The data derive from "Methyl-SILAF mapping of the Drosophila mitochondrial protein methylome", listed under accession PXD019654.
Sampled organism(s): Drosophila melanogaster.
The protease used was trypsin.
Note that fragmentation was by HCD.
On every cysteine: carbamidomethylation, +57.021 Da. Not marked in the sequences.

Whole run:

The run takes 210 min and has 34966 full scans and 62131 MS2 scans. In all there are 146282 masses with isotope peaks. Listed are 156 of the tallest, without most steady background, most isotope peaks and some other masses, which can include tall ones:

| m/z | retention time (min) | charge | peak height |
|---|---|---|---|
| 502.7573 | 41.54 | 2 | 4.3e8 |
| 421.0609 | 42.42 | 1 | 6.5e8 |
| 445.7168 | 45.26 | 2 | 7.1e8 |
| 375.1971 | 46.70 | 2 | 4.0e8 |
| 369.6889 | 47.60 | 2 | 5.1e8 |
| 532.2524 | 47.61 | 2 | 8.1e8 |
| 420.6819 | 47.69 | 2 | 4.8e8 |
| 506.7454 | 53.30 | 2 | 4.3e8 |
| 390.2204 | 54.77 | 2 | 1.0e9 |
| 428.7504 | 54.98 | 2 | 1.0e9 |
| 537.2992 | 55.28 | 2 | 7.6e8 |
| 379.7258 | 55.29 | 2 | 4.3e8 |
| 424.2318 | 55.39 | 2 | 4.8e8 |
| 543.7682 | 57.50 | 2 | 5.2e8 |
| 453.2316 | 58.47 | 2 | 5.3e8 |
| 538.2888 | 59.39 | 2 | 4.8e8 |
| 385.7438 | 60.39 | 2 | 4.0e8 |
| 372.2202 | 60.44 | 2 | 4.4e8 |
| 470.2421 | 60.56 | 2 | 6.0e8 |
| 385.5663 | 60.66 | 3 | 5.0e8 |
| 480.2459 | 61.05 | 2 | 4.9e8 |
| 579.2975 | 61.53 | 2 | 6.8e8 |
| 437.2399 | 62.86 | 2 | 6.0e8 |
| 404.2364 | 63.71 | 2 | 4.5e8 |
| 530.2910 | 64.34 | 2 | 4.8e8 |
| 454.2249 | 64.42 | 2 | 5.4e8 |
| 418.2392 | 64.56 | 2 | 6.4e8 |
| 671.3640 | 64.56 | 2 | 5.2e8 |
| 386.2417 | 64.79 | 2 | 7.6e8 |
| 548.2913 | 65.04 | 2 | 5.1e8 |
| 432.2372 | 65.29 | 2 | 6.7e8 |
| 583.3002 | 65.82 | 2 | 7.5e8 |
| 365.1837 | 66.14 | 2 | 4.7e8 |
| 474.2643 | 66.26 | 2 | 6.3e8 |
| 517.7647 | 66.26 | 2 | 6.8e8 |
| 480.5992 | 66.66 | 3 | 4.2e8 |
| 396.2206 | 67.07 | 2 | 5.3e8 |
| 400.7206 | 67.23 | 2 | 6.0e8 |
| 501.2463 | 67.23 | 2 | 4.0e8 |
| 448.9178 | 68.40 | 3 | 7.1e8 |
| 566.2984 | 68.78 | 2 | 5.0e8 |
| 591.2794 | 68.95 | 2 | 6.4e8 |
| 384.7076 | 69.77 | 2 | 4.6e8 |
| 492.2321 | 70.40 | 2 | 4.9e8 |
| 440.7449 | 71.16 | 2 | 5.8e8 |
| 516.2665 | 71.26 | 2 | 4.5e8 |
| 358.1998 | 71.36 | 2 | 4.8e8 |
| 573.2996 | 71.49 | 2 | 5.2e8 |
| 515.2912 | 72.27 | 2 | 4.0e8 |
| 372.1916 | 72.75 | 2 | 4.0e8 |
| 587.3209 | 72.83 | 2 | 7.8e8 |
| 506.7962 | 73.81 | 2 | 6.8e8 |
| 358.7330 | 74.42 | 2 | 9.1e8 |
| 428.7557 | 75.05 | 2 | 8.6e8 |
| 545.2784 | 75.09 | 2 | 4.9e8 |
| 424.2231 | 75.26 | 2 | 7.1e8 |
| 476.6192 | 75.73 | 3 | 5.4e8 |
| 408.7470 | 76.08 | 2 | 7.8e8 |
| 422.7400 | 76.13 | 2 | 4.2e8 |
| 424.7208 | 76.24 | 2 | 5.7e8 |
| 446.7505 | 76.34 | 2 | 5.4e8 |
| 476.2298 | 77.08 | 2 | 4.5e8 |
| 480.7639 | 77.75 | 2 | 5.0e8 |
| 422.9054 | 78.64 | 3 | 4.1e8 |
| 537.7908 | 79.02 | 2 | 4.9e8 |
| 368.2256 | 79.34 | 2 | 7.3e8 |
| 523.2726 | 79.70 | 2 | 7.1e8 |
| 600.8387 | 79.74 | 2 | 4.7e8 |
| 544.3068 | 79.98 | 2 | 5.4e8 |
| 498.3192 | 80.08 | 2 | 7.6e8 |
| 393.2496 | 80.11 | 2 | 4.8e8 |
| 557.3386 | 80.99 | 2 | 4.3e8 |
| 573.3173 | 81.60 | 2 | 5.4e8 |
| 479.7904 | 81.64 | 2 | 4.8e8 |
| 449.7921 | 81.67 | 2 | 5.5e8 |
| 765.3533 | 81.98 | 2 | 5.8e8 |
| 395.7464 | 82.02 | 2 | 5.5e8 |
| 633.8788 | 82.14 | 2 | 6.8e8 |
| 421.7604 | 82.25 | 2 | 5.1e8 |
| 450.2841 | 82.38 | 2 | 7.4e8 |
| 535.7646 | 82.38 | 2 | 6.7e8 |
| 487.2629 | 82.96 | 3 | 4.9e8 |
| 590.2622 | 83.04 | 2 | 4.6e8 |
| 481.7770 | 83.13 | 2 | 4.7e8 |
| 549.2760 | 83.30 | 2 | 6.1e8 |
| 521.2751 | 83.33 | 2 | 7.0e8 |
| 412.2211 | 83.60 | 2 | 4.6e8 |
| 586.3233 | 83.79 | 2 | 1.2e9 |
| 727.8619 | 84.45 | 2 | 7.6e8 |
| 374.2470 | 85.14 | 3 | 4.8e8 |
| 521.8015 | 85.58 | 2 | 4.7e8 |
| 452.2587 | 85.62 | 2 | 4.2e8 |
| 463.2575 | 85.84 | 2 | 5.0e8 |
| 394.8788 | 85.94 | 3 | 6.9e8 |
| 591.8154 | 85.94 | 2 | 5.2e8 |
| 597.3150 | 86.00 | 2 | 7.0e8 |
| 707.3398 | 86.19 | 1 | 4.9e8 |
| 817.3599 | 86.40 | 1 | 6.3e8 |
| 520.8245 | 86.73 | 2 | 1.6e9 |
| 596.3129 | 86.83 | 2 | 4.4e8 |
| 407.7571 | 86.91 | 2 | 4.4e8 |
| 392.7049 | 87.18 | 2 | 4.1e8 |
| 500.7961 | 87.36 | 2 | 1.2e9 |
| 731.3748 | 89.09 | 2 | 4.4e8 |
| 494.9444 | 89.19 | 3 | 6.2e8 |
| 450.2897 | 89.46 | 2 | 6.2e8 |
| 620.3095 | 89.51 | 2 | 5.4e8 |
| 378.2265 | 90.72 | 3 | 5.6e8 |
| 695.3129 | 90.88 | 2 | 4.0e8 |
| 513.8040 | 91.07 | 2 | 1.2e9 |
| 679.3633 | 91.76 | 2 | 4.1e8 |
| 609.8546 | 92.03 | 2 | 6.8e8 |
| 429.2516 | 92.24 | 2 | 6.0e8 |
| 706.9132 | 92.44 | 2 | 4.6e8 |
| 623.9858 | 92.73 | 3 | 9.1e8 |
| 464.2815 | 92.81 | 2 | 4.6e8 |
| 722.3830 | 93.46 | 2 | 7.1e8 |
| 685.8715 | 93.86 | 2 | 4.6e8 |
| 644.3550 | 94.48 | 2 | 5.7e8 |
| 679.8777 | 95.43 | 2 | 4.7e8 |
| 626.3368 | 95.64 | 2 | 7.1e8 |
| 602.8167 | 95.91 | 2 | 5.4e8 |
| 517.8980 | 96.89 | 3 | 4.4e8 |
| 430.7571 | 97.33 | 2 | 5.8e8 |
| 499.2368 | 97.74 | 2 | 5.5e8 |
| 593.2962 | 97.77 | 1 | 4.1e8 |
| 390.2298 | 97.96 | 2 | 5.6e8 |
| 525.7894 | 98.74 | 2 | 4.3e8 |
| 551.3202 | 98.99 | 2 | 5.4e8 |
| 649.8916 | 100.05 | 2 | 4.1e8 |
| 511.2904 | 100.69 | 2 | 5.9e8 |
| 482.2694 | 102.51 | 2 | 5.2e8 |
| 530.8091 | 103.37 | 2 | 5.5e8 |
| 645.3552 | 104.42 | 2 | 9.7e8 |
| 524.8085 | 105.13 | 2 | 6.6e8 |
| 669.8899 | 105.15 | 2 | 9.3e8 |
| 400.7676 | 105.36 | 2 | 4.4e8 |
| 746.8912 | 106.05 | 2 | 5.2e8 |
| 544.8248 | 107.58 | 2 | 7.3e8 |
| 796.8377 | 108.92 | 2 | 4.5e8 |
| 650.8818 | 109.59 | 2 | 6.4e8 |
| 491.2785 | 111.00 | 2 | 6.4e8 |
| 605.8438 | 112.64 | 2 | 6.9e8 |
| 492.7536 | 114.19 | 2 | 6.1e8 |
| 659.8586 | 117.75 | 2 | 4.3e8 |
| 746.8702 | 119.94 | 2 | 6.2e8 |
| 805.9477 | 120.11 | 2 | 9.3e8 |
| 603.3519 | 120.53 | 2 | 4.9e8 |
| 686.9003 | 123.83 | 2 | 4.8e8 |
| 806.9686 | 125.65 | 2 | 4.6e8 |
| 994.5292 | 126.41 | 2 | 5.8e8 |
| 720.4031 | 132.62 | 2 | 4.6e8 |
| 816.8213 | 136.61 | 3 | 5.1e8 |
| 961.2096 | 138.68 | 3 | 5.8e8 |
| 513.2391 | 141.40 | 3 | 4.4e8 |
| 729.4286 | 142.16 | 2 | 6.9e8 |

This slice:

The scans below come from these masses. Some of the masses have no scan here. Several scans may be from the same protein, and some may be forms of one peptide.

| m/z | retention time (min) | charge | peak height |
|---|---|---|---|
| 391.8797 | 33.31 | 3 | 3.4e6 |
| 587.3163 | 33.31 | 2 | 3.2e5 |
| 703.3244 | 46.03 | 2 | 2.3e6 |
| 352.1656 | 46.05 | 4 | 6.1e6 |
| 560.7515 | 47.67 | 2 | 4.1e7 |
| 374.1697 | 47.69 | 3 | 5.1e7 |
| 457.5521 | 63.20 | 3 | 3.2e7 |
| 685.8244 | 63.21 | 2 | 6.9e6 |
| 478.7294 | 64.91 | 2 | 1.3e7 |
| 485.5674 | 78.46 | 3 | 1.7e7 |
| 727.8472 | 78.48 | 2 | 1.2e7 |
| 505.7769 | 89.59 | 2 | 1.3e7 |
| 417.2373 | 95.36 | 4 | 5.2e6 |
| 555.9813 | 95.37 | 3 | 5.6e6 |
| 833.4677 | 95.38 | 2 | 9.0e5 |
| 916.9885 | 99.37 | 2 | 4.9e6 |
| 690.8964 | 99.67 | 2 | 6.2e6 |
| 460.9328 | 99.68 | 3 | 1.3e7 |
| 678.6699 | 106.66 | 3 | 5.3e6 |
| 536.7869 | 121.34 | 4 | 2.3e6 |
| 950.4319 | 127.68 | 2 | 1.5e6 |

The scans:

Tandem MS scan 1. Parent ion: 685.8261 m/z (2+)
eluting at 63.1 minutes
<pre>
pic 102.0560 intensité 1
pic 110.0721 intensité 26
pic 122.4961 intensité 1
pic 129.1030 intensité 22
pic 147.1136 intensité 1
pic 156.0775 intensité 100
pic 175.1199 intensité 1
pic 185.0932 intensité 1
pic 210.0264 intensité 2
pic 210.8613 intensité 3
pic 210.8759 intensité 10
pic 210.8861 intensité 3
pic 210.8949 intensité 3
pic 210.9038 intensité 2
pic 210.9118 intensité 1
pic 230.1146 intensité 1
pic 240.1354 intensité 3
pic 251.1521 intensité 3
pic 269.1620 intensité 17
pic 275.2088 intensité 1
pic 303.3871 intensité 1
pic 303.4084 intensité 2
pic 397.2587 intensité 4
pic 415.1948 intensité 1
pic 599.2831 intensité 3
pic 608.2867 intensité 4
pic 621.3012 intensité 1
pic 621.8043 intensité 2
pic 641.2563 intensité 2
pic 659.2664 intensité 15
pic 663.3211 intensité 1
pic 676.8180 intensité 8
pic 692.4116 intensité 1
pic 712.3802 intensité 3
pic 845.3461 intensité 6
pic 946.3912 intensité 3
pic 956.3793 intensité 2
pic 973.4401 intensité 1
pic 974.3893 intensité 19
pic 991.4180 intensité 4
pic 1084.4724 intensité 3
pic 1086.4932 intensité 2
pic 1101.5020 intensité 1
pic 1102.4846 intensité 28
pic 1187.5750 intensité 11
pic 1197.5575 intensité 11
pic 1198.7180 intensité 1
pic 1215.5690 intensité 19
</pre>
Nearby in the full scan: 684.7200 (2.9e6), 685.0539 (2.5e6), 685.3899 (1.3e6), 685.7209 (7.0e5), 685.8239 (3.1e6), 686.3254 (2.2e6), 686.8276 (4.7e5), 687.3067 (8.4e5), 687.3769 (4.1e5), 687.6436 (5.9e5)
Candidates:
#1 EEREDWEKIH (very strong, 99%)
From: Cytochrome b-c1 complex subunit 7 (UQCR-14, Q9VXI6)
Fragment annotation: y1 (156.08); b8 (1102.48); imm(H) (110.07); b9 (1215.57); b7 (974.39); y2 (269.16); b5 (659.27); a9 (1187.58); b9-H2O (1197.56); precursor-H2O++ (676.82); b6 (845.35); y3 (397.26); b9++ (608.29); y2-H2O (251.15); a7 (946.39); y5 (712.38); b8-H2O (1084.47); b9-H2O++ (599.28); b7-H2O (956.38); y9++ M+1 (621.80); b5-H2O (641.26); b3 (415.19); y9++ (621.30); a1 (102.06)

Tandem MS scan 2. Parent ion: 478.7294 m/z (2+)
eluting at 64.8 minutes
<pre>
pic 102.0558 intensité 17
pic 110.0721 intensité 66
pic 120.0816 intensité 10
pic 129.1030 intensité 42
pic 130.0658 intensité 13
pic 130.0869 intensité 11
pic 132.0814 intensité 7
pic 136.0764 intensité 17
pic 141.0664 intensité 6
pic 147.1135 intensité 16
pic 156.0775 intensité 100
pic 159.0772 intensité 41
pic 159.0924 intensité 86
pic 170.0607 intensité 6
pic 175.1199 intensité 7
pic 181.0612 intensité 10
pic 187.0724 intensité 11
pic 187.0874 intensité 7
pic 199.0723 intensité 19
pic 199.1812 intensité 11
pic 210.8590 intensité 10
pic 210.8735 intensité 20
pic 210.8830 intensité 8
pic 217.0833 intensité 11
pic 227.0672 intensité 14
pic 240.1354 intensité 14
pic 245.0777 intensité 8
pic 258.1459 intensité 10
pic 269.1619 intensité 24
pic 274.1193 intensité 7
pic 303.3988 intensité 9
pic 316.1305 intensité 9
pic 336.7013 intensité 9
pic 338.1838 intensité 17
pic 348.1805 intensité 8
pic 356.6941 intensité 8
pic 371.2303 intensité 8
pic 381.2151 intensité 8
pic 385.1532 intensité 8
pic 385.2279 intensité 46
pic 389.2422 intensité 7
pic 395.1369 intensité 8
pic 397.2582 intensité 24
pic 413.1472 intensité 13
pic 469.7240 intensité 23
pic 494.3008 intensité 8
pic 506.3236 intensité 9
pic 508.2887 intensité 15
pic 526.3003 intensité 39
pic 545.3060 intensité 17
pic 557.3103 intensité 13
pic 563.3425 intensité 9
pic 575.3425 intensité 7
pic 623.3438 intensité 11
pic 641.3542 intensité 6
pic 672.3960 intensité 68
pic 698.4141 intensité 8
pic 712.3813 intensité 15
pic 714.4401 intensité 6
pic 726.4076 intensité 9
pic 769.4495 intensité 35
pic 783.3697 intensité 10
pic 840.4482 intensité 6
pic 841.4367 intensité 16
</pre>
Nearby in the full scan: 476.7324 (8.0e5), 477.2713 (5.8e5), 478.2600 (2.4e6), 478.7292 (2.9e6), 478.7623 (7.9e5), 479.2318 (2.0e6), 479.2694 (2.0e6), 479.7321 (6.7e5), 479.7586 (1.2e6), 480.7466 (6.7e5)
Compared with scan 1, the neutral mass is about 414.19 Da lighter. The peaks in common include scan 1's y1, y2, y3 and y5. Shifted by that mass: scan 1's b5 to 245.08 (b2 here).
Candidates:
#1 EDWEKIH (very strong, 99%)
From: Cytochrome b-c1 complex subunit 7 (UQCR-14, Q9VXI6)
Fragment annotation: y1 (156.08); imm(W) (159.09); imm(H) (110.07); y4 (526.30); y3 (397.26); y2 (269.16); precursor-H2O++ (469.72); a1 (102.06); y4-H2O (508.29); y5 (712.38); b2-H2O (227.07); internal EK-H2O (240.14); internal WEKI (557.31); b3-H2O (413.15); a2 (217.08); internal EK (258.15); b6-H2O (783.37); internal WE (316.13); b2 (245.08); internal EKI (371.23); y5++ (356.69); y5-NH3++ (348.18)
Looks chimeric with: DAPPSVLEK/2 at m/z 478.26, with y1 (147.11); b2 (187.07); y3 (389.24); y5 (575.34); y6 (672.40); y7 (769.45)

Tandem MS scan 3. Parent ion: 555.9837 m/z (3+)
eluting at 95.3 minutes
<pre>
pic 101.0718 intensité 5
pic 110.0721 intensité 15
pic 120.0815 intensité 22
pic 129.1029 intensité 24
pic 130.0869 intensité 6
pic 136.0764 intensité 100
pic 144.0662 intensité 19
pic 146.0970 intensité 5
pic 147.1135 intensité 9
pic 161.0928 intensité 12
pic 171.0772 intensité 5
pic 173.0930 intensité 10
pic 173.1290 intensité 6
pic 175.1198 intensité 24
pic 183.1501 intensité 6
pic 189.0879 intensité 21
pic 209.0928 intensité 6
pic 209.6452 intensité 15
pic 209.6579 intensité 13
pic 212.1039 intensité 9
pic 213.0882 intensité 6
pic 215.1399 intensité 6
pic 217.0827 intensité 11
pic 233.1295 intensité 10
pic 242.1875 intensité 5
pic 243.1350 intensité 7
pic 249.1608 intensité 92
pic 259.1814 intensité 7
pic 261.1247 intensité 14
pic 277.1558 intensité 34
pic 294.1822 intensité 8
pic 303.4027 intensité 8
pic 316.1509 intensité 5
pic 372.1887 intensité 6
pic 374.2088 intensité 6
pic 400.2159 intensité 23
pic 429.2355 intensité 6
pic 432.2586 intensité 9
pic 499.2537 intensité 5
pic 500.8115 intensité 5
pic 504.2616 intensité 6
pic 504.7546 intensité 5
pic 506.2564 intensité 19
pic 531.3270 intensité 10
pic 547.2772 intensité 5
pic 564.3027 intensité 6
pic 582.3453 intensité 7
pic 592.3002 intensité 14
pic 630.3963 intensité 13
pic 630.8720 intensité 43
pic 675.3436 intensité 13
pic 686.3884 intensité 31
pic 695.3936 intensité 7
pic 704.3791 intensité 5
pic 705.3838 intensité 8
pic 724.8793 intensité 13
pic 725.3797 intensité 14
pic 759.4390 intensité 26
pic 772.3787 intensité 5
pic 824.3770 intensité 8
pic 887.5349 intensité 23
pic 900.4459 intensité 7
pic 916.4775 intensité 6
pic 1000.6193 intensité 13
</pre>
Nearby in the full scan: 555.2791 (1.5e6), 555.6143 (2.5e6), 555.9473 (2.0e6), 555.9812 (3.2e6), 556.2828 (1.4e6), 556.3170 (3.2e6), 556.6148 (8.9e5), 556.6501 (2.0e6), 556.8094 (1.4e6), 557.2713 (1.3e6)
Candidates:
#1 YLEPYLKEVVKER (very strong, 99%)
From: Cytochrome b-c1 complex subunit 7 (UQCR-14, Q9VXI6)
Fragment annotation: imm(Y) (136.08); a2 (249.16); y10++ (630.87); b2 (277.16); y11-H2O++ (686.39); y6 (759.44); y1 (175.12); y7 (887.53); internal PY (261.12); y5 (630.40); y8 (1000.62); y4 (531.33); internal PY-CO (233.13); y3 (432.26); y9++ (582.35); internal LE (243.14); y11++ (695.39); internal LE-CO (215.14); internal PYL (374.21); internal LK (242.19); y8++ (500.81)

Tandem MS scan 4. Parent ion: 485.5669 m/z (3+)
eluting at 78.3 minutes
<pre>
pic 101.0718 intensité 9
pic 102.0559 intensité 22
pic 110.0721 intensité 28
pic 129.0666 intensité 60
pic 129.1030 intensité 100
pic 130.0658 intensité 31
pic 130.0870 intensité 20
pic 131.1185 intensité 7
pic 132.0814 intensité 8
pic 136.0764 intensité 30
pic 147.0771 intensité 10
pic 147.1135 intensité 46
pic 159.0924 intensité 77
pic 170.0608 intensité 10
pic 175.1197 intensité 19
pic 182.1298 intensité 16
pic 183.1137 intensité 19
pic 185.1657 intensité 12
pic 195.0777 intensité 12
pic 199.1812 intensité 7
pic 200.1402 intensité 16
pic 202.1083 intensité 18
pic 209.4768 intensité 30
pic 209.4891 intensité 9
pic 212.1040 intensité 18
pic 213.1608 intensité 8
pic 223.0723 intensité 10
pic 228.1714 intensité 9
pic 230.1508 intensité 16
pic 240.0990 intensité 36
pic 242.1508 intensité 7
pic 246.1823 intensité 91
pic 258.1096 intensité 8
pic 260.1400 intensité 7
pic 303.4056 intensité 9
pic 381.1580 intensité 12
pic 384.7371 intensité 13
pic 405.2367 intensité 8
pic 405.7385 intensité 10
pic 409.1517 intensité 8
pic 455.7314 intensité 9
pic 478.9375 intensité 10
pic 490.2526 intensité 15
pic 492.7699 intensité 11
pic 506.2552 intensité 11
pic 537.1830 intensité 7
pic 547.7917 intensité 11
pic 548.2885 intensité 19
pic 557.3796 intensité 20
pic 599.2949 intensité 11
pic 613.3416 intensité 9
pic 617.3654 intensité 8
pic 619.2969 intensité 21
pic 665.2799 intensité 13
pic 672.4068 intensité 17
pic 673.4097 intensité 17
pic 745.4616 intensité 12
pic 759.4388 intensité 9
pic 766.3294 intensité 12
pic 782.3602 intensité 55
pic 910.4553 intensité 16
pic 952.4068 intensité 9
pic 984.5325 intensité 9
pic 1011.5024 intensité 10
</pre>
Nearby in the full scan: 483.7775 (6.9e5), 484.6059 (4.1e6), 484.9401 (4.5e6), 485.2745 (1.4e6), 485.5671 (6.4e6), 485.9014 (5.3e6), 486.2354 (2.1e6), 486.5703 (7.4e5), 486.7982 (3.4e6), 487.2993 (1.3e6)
Candidates:
#1 EQWTKYEEDVK (very strong, 99%)
From: Cytochrome b-c1 complex subunit 7 (UQCR-14, Q9VXI6)
Fragment annotation: y1-H2O (129.10); y2 (246.18); imm(W) (159.09); y6 (782.36); y1 (147.11); b2-H2O (240.10); imm(Y) (136.08); a1 (102.06); y5 (619.30); y1-NH3 (130.09); y7 (910.46); y4 (490.25); y9++ (599.29); y8++ (506.26); y8 (1011.50); y7++ (455.73); imm(Q) (101.07); y2-H2O (228.17); b2 (258.11); internal YEED (537.18)

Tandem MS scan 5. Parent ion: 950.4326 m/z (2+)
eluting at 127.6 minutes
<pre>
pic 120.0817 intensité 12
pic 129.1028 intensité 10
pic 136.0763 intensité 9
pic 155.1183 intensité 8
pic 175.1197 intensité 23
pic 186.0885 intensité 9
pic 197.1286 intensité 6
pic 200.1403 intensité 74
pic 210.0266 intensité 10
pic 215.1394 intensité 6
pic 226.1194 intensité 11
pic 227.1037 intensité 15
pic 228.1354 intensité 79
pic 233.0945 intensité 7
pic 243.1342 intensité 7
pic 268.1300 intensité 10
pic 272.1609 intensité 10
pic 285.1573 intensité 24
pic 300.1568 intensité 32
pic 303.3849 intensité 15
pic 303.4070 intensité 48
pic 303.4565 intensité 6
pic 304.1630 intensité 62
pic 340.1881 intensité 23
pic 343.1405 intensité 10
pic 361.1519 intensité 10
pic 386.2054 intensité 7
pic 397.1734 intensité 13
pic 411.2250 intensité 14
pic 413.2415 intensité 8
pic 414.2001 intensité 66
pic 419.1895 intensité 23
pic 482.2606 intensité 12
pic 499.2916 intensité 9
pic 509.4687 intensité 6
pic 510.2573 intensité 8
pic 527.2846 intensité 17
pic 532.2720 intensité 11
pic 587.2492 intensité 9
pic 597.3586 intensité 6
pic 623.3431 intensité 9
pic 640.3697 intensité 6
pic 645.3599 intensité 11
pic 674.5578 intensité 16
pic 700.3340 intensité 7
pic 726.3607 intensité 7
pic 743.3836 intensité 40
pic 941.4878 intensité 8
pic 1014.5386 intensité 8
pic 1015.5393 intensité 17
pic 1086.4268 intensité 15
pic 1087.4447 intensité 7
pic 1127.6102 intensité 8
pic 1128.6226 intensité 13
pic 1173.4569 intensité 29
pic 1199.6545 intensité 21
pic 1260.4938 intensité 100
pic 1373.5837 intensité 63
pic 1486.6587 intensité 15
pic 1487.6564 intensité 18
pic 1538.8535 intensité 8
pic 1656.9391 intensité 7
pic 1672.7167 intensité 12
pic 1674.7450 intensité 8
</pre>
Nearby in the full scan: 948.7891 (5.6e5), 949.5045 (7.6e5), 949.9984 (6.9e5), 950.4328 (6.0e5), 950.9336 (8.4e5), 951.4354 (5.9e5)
Candidates: no reliable match

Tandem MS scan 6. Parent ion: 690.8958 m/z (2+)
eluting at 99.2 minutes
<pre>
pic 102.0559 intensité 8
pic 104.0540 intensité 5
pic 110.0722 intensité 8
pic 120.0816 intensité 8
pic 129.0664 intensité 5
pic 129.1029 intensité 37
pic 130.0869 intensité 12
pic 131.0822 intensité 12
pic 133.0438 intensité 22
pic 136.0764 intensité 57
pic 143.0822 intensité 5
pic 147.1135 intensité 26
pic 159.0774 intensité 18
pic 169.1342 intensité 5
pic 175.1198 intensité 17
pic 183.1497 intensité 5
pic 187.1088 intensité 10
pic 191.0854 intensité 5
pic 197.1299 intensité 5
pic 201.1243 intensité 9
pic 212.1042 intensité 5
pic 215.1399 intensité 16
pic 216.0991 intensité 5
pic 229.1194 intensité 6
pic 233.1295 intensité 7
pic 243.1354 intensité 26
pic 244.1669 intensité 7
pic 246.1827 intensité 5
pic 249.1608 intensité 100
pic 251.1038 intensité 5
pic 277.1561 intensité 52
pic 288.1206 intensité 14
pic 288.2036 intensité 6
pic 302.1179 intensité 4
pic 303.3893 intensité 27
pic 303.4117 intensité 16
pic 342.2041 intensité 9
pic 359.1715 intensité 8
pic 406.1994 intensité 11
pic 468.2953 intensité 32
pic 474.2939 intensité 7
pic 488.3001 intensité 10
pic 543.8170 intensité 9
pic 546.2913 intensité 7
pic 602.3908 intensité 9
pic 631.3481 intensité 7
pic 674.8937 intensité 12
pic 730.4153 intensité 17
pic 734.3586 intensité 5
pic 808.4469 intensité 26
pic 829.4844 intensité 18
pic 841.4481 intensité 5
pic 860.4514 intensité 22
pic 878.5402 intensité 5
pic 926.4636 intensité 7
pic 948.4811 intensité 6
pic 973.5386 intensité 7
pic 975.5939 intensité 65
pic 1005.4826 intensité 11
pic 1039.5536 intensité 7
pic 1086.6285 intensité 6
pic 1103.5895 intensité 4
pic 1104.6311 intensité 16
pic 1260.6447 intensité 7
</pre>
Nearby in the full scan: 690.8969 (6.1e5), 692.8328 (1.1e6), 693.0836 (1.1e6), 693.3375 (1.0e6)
Relative to scan 3, the neutral mass is about 285.15 Da lighter. Recurring here: scan 3's b2. Shifted by that mass, divided by the ion's charge: that scan's y6 to 474.29 (y4 here), y7 to 602.39 (y5 here), y10++ to 488.30 (y8++ here).
Candidates:
#1 YLEPYLKEVVK (very strong, 99%)
From: Cytochrome b-c1 complex subunit 7 (UQCR-14, Q9VXI6)
Fragment annotation: a2 (249.16); y8 (975.59); imm(Y) (136.08); b2 (277.16); y1-H2O (129.10); y1 (147.11); internal LE (243.14); internal PYLKEV (730.42); internal LE-CO (215.14); y9 (1104.63); y1-NH3 (130.09); b3 (406.20); y8++ (488.30); y5 (602.39); y9-H2O++ (543.82); internal EV-CO (201.12); imm(E) (102.06); internal PYLKE (631.35); y4 (474.29); y9-H2O (1086.63); internal EV (229.12); y2 (246.18); y7 (878.54)

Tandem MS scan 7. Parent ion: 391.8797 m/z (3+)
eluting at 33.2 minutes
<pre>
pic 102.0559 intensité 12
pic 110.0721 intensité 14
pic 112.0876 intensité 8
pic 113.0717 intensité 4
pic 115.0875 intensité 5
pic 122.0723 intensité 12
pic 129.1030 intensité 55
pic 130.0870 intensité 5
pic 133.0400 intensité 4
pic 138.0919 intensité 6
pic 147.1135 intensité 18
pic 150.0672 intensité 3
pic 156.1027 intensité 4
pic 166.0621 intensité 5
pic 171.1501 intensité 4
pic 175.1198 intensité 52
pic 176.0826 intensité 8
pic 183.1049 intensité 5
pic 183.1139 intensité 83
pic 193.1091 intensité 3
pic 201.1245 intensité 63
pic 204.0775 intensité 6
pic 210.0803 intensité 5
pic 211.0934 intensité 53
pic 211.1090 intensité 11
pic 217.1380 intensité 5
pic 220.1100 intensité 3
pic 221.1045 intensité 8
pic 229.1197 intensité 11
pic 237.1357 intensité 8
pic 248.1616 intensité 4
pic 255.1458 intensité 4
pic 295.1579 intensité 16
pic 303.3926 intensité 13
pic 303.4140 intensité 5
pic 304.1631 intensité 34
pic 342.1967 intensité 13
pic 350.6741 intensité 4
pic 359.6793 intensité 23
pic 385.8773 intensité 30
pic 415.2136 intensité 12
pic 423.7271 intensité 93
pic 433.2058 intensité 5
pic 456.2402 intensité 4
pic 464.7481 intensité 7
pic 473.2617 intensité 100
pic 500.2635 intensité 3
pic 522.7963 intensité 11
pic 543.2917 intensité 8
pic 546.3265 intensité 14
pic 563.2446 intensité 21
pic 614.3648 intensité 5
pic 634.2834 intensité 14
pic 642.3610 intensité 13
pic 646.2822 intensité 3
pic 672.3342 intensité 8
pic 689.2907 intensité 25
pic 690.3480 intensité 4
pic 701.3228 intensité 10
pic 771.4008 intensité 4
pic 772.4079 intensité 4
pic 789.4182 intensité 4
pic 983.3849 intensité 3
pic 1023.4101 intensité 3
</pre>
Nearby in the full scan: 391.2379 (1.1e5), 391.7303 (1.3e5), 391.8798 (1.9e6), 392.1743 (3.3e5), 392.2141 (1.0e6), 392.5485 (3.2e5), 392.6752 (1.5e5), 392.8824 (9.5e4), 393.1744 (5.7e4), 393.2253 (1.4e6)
Candidates:
#1 EVVKEREER (very strong, 99%)
From: Cytochrome b-c1 complex subunit 7 (UQCR-14, Q9VXI6)
Fragment annotation: y7++ (473.26); y6++ (423.73); a2 (201.12); y1 (175.12); y2 (304.16); precursor-H2O+++ (385.88); y5++ (359.68); y4++ (295.16); a1 (102.06); y6-NH3++ (415.21); b2 (229.12); b2-H2O (211.11); y8++ (522.80); y5-NH3 (701.32); imm(R-NH3) (112.09); internal KERE (543.29); y7-NH3++ (464.75); y3 (433.21); y5-H2O++ (350.67); b8++ (500.26)

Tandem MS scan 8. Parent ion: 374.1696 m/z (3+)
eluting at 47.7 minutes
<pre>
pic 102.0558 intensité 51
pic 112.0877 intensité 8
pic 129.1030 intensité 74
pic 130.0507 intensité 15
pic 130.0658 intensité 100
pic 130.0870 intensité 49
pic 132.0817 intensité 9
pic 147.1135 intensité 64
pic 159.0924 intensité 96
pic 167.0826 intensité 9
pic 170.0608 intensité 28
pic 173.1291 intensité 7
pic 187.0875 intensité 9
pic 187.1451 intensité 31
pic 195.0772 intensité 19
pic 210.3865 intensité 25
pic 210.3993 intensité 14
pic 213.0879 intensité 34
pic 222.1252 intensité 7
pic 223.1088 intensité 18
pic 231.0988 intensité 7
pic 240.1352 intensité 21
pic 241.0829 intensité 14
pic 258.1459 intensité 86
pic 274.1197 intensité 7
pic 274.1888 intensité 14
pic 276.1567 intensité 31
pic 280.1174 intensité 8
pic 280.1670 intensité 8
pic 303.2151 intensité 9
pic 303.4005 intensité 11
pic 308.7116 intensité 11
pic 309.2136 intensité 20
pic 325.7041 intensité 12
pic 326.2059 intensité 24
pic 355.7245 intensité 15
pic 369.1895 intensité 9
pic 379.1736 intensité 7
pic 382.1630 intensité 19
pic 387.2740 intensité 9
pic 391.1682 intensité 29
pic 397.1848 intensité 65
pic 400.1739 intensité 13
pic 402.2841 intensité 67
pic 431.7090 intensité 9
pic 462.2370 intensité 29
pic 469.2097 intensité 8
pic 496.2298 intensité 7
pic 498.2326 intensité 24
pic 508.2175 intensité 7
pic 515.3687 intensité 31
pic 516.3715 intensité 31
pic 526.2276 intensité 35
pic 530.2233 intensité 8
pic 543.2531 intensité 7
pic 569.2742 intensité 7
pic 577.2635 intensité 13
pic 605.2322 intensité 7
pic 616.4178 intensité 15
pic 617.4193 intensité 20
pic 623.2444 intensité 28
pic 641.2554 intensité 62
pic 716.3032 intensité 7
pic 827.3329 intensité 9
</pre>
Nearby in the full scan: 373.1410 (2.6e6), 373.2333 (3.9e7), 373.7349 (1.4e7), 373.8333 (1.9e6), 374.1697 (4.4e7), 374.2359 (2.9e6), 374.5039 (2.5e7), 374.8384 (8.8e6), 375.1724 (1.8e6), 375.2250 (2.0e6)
Compared with scan 1, this peptide measures about 250.15 Da lighter. Moved by the same mass, divided by the ion's charge: that scan's y3 to 147.11 (y1 here), y5 to 462.24 (y3 here), y9++ to 496.23 (y7++ here).
Candidates:
#1 EEREDWEK (very strong, 99%)
From: Cytochrome b-c1 complex subunit 7 (UQCR-14, Q9VXI6)
Fragment annotation: imm(W) (159.09); y2-H2O (258.15); y1-H2O (129.10); b3-H2O (397.18); y1 (147.11); b5-H2O (641.26); a1 (102.06); y1-NH3 (130.09); b4-H2O (526.23); y2 (276.16); y3 (462.24); y3-NH3++ (223.11); b2-H2O (241.08); y4 (577.26); b6-H2O (827.33); y6++ (431.71); internal ERED (530.22); imm(R-NH3) (112.09); y7++ (496.23); a2 (231.10)

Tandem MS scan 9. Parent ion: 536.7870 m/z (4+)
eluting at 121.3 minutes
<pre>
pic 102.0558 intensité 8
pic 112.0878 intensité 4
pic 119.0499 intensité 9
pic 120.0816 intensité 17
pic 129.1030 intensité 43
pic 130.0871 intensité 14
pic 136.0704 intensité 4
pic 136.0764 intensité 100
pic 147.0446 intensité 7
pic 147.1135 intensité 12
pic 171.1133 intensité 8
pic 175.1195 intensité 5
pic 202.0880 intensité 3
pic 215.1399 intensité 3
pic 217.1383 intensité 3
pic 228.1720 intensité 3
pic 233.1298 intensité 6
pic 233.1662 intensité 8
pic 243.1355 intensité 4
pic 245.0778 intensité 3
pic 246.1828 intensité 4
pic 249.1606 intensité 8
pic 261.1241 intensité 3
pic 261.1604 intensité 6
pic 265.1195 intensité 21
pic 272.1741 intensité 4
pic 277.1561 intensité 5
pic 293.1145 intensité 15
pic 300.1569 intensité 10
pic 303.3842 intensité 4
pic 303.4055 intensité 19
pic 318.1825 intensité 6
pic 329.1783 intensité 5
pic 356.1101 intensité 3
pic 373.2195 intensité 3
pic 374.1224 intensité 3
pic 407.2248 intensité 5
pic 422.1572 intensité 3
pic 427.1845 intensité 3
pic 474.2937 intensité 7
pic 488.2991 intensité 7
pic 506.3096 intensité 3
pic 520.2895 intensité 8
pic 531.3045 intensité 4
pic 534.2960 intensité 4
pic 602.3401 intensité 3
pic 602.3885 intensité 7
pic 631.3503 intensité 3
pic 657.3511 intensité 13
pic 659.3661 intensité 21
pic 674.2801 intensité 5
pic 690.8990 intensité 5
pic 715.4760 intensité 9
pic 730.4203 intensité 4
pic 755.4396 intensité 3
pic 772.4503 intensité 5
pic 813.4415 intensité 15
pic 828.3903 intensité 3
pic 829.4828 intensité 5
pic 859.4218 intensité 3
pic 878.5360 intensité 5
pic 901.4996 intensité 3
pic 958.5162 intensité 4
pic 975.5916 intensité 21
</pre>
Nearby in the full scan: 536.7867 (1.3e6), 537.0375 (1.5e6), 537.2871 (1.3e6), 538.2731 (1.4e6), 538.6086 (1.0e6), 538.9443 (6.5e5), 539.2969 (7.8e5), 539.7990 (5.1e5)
Relative to scan 6, the neutral mass is about 763.34 Da heavier. Shared peaks include scan 6's y1, y2, y4, y5, y7, y8 and y8++.
Candidates:
#1 YEEDVKYLEPYLKEVVK (very strong, 99%)
From: Cytochrome b-c1 complex subunit 7 (UQCR-14, Q9VXI6)
Fragment annotation: imm(Y) (136.08); y1-H2O (129.10); a2 (265.12); y8 (975.59); b2 (293.11); y1-NH3 (130.09); y1 (147.11); y6 (715.48); internal YL-CO (249.16); imm(E) (102.06); y5 (602.39); y8++ (488.30); y4 (474.29); internal PY-CO (233.13); y11++ (690.90); y7 (878.54); internal YL (277.16); internal LE (243.14); internal PYLKEV (730.42); y2 (246.18); internal KYLE (534.30); internal EED-H2O (356.11); internal PY (261.12); b3 (422.16); internal EED (374.12); internal LE-CO (215.14); internal ED (245.08); y2-H2O (228.17); internal PYLKE (631.35)

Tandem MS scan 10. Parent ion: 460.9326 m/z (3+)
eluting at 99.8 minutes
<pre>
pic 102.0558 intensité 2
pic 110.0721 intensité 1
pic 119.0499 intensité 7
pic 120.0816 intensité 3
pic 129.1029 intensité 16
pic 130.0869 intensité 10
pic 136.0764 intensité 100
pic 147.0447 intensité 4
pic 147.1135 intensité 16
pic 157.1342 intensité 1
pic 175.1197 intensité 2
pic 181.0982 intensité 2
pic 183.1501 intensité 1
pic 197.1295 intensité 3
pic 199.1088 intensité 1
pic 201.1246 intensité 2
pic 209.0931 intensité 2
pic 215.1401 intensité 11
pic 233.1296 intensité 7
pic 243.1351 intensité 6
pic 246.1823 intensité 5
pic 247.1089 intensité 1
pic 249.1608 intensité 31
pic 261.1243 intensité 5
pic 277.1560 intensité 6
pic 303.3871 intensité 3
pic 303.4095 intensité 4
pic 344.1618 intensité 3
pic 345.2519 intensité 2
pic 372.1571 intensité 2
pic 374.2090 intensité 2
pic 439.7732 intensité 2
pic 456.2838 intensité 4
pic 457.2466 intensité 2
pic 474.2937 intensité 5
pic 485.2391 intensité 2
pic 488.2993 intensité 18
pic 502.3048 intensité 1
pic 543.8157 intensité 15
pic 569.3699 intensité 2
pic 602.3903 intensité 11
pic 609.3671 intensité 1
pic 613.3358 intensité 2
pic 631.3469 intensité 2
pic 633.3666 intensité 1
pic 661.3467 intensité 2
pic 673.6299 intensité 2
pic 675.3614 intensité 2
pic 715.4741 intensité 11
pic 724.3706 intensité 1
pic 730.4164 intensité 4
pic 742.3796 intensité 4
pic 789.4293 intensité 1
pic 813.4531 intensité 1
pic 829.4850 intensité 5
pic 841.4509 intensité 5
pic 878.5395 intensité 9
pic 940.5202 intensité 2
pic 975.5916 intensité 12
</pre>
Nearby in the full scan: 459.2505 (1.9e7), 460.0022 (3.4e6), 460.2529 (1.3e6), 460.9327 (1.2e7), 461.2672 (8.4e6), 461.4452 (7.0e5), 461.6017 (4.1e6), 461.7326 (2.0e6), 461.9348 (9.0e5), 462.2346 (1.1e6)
Same neutral mass as scan 6, at another charge. The peaks in common include scan 6's b2, y1, y2, y4, y5, y7, y8 and y8++.
Candidates:
#1 YLEPYLKEVVK (very strong, 99%)
From: Cytochrome b-c1 complex subunit 7 (UQCR-14, Q9VXI6)
Fragment annotation: imm(Y) (136.08); a2 (249.16); y8++ (488.30); y1-H2O (129.10); y1 (147.11); y9-H2O++ (543.82); y8 (975.59); internal LE-CO (215.14); y6 (715.47); y5 (602.39); y1-NH3 (130.09); y7 (878.54); internal PY-CO (233.13); b2 (277.16); internal LE (243.14); y2 (246.18); y4 (474.29); internal PY (261.12); internal PYLKEV (730.42); y4-H2O (456.28); y3 (345.25); internal PYLKE (631.35); b4-H2O (485.24); imm(E) (102.06); internal PYL (374.21); y7++ (439.77); y10++ (609.37); internal PYLK (502.30)

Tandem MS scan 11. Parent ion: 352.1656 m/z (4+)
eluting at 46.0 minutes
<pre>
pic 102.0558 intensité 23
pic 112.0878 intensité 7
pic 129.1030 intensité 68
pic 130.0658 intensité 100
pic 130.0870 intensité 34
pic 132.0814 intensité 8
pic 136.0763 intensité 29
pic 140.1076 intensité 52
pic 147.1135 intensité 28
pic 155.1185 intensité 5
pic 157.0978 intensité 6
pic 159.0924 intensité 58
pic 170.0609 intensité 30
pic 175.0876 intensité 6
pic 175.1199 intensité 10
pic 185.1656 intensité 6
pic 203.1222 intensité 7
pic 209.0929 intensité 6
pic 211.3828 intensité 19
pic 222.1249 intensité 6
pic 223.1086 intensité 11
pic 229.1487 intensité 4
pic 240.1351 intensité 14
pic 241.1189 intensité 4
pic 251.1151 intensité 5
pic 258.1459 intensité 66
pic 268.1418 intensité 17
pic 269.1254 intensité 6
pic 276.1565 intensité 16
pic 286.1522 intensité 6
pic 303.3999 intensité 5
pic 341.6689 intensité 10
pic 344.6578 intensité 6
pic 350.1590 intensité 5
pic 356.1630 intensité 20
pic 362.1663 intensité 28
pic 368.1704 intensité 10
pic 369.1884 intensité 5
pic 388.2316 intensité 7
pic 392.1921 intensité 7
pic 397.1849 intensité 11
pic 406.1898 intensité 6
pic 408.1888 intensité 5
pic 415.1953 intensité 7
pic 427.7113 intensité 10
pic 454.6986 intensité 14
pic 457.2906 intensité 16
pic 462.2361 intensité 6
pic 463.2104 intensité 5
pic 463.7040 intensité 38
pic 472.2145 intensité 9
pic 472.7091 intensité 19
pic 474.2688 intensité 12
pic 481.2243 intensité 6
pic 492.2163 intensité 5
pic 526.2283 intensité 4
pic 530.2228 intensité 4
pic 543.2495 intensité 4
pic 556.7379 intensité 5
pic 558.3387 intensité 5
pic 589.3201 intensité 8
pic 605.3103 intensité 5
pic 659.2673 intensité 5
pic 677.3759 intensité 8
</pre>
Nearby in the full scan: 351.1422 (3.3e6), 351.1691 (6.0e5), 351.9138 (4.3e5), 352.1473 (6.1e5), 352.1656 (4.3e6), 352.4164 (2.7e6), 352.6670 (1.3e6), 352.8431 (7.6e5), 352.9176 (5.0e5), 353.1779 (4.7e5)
Against scan 8, the neutral mass is about 285.15 Da heavier. The peaks in common include that scan's y1, y2 and y3.
Candidates:
#1 EREEREDWEK (very strong, 99%)
From: Cytochrome b-c1 complex subunit 7 (UQCR-14, Q9VXI6)
Fragment annotation: y1-H2O (129.10); y2-H2O (258.15); imm(W) (159.09); b7-H2O++ (463.70); y1-NH3 (130.09); y1 (147.11); a1 (102.06); b7++ (472.71); b2-H2O (268.14); y2 (276.16); b3-H2O (397.18); y3-NH3++ (223.11); b5-H2O++ (341.67); b3 (415.20); imm(R-NH3) (112.09); b2 (286.15); y3 (462.24); b6-H2O++ (406.19); b2-NH3 (269.13); b8-H2O++ (556.74); b4-H2O (526.23); internal ERED (530.22)

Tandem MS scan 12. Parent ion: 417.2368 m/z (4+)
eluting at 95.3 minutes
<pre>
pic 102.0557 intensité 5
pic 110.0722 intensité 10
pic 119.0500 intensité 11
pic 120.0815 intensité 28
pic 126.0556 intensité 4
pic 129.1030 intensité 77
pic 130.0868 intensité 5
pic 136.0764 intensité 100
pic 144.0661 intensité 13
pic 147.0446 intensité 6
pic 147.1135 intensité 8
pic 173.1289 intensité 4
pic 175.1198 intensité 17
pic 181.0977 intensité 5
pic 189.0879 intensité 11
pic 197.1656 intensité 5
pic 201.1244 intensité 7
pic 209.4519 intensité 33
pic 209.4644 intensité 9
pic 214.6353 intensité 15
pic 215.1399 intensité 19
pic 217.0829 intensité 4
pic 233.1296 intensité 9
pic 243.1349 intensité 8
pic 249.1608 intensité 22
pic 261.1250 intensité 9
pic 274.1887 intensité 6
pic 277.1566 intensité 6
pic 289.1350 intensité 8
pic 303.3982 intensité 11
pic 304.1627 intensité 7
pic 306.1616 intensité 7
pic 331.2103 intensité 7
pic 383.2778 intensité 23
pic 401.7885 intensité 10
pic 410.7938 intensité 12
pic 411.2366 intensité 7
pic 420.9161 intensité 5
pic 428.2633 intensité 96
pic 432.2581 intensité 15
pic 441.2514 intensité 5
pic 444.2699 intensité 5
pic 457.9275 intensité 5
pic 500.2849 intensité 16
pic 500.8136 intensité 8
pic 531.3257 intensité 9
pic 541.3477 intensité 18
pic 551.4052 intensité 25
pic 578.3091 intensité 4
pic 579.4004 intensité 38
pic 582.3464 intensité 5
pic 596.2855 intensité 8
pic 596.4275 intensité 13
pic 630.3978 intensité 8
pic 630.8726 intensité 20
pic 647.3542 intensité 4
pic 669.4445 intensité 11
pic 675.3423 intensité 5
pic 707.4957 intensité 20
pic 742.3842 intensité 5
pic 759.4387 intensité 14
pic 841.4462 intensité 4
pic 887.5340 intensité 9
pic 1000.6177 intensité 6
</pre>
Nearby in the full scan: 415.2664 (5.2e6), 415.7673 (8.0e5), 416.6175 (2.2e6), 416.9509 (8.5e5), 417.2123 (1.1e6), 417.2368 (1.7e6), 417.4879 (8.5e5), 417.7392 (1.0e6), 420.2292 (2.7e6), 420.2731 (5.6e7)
Same neutral mass as scan 3, at another charge and at about the same time. The peaks in common include scan 3's y4, y5, y6, y7, y8, y8++, y9++ and y10++.
Candidates:
#1 YLEPYLKEVVKER (very strong, 99%)
From: Cytochrome b-c1 complex subunit 7 (UQCR-14, Q9VXI6)
Fragment annotation: imm(Y) (136.08); a2 (249.16); y10++ (630.87); y1 (175.12); y3 (432.26); y6 (759.44); y4 (531.33); y7 (887.53); y8++ (500.81); y5 (630.40); y2 (304.16); y8 (1000.62); b2 (277.16); y9++ (582.35); y7++ (444.27); imm(E) (102.06); y10+++ (420.92)
Looks chimeric with: RLLPVKLPGVR/3 at m/z 416.62, with y2 (274.19); y3 (331.21); b3 (383.28); y4 (428.26); y5 (541.35); b5 (579.40); y6 (669.44); b6 (707.50)

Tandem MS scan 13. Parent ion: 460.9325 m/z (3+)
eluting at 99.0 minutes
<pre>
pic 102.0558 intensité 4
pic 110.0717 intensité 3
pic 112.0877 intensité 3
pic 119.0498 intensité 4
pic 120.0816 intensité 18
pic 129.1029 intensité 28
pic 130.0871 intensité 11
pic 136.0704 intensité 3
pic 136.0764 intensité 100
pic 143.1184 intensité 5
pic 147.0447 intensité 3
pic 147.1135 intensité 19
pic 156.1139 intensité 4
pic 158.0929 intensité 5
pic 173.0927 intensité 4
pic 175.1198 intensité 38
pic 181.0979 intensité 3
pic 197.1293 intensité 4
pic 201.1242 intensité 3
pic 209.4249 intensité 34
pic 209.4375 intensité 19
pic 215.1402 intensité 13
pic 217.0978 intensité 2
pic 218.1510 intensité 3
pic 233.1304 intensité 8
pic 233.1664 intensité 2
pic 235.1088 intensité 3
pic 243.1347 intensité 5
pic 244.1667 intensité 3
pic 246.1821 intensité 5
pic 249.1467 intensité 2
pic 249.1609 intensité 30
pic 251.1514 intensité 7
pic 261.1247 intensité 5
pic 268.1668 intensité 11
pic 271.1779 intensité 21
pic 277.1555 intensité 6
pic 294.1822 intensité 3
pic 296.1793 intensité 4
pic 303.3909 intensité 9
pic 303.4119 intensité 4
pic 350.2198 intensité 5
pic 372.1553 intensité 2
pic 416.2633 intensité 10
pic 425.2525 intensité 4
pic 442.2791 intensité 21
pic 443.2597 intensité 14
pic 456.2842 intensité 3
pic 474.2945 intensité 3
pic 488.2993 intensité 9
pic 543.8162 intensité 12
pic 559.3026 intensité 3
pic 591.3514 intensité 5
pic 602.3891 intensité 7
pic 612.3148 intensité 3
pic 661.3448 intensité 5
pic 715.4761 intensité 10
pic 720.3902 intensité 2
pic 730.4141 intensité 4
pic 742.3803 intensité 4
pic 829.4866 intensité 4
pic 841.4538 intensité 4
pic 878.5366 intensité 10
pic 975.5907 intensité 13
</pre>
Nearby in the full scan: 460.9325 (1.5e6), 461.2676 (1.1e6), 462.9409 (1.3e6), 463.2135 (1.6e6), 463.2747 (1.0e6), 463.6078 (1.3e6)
Same precursor as scan 10. The peaks in common include scan 10's y1, y2, y4, y5, y6, y7, y8 and y8++.
Candidates:
#1 YLEPYLKEVVK (very strong, 99%)
From: Cytochrome b-c1 complex subunit 7 (UQCR-14, Q9VXI6)
Fragment annotation: imm(Y) (136.08); a2 (249.16); y1-H2O (129.10); y1 (147.11); y8 (975.59); y9-H2O++ (543.82); y1-NH3 (130.09); y7 (878.54); y6 (715.48); y8++ (488.30); y5 (602.39); b2 (277.16); y2 (246.18); imm(E) (102.06); internal PYLKEV (730.41); b9-H2O++ (559.30); y4-H2O (456.28); y4 (474.29)

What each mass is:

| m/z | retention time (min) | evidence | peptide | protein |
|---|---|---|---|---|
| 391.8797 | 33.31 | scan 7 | EVVKEREER | UQCR-14 |
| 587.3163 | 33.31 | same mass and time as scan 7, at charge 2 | EVVKEREER | UQCR-14 |
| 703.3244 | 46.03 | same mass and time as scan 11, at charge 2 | EREEREDWEK | UQCR-14 |
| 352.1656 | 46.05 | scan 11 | EREEREDWEK | UQCR-14 |
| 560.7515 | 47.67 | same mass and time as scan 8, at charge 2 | EEREDWEK | UQCR-14 |
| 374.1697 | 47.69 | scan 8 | EEREDWEK | UQCR-14 |
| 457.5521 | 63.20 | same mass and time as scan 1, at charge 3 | EEREDWEKIH | UQCR-14 |
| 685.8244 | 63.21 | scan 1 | EEREDWEKIH | UQCR-14 |
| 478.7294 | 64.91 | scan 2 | EDWEKIH | UQCR-14 |
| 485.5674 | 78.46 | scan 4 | EQWTKYEEDVK | UQCR-14 |
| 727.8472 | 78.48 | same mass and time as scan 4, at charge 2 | EQWTKYEEDVK | UQCR-14 |
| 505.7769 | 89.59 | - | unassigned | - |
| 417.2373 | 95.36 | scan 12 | YLEPYLKEVVKER | UQCR-14 |
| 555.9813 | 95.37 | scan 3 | YLEPYLKEVVKER | UQCR-14 |
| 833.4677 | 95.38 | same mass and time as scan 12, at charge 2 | YLEPYLKEVVKER | UQCR-14 |
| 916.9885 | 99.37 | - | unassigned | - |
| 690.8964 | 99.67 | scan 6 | YLEPYLKEVVK | UQCR-14 |
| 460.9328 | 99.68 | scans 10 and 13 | YLEPYLKEVVK | UQCR-14 |
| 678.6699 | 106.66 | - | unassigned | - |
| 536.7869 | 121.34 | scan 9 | YEEDVKYLEPYLKEVVK | UQCR-14 |
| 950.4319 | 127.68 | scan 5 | unassigned | - |

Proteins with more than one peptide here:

- Scans 1, 2, 3, 4, 6, 7, 8, 9, 10, 11, 12 and 13: 9 peptides of Cytochrome b-c1 complex subunit 7 (UQCR-14, Q9VXI6). These scans cover residues 78-111 of its 111 residues.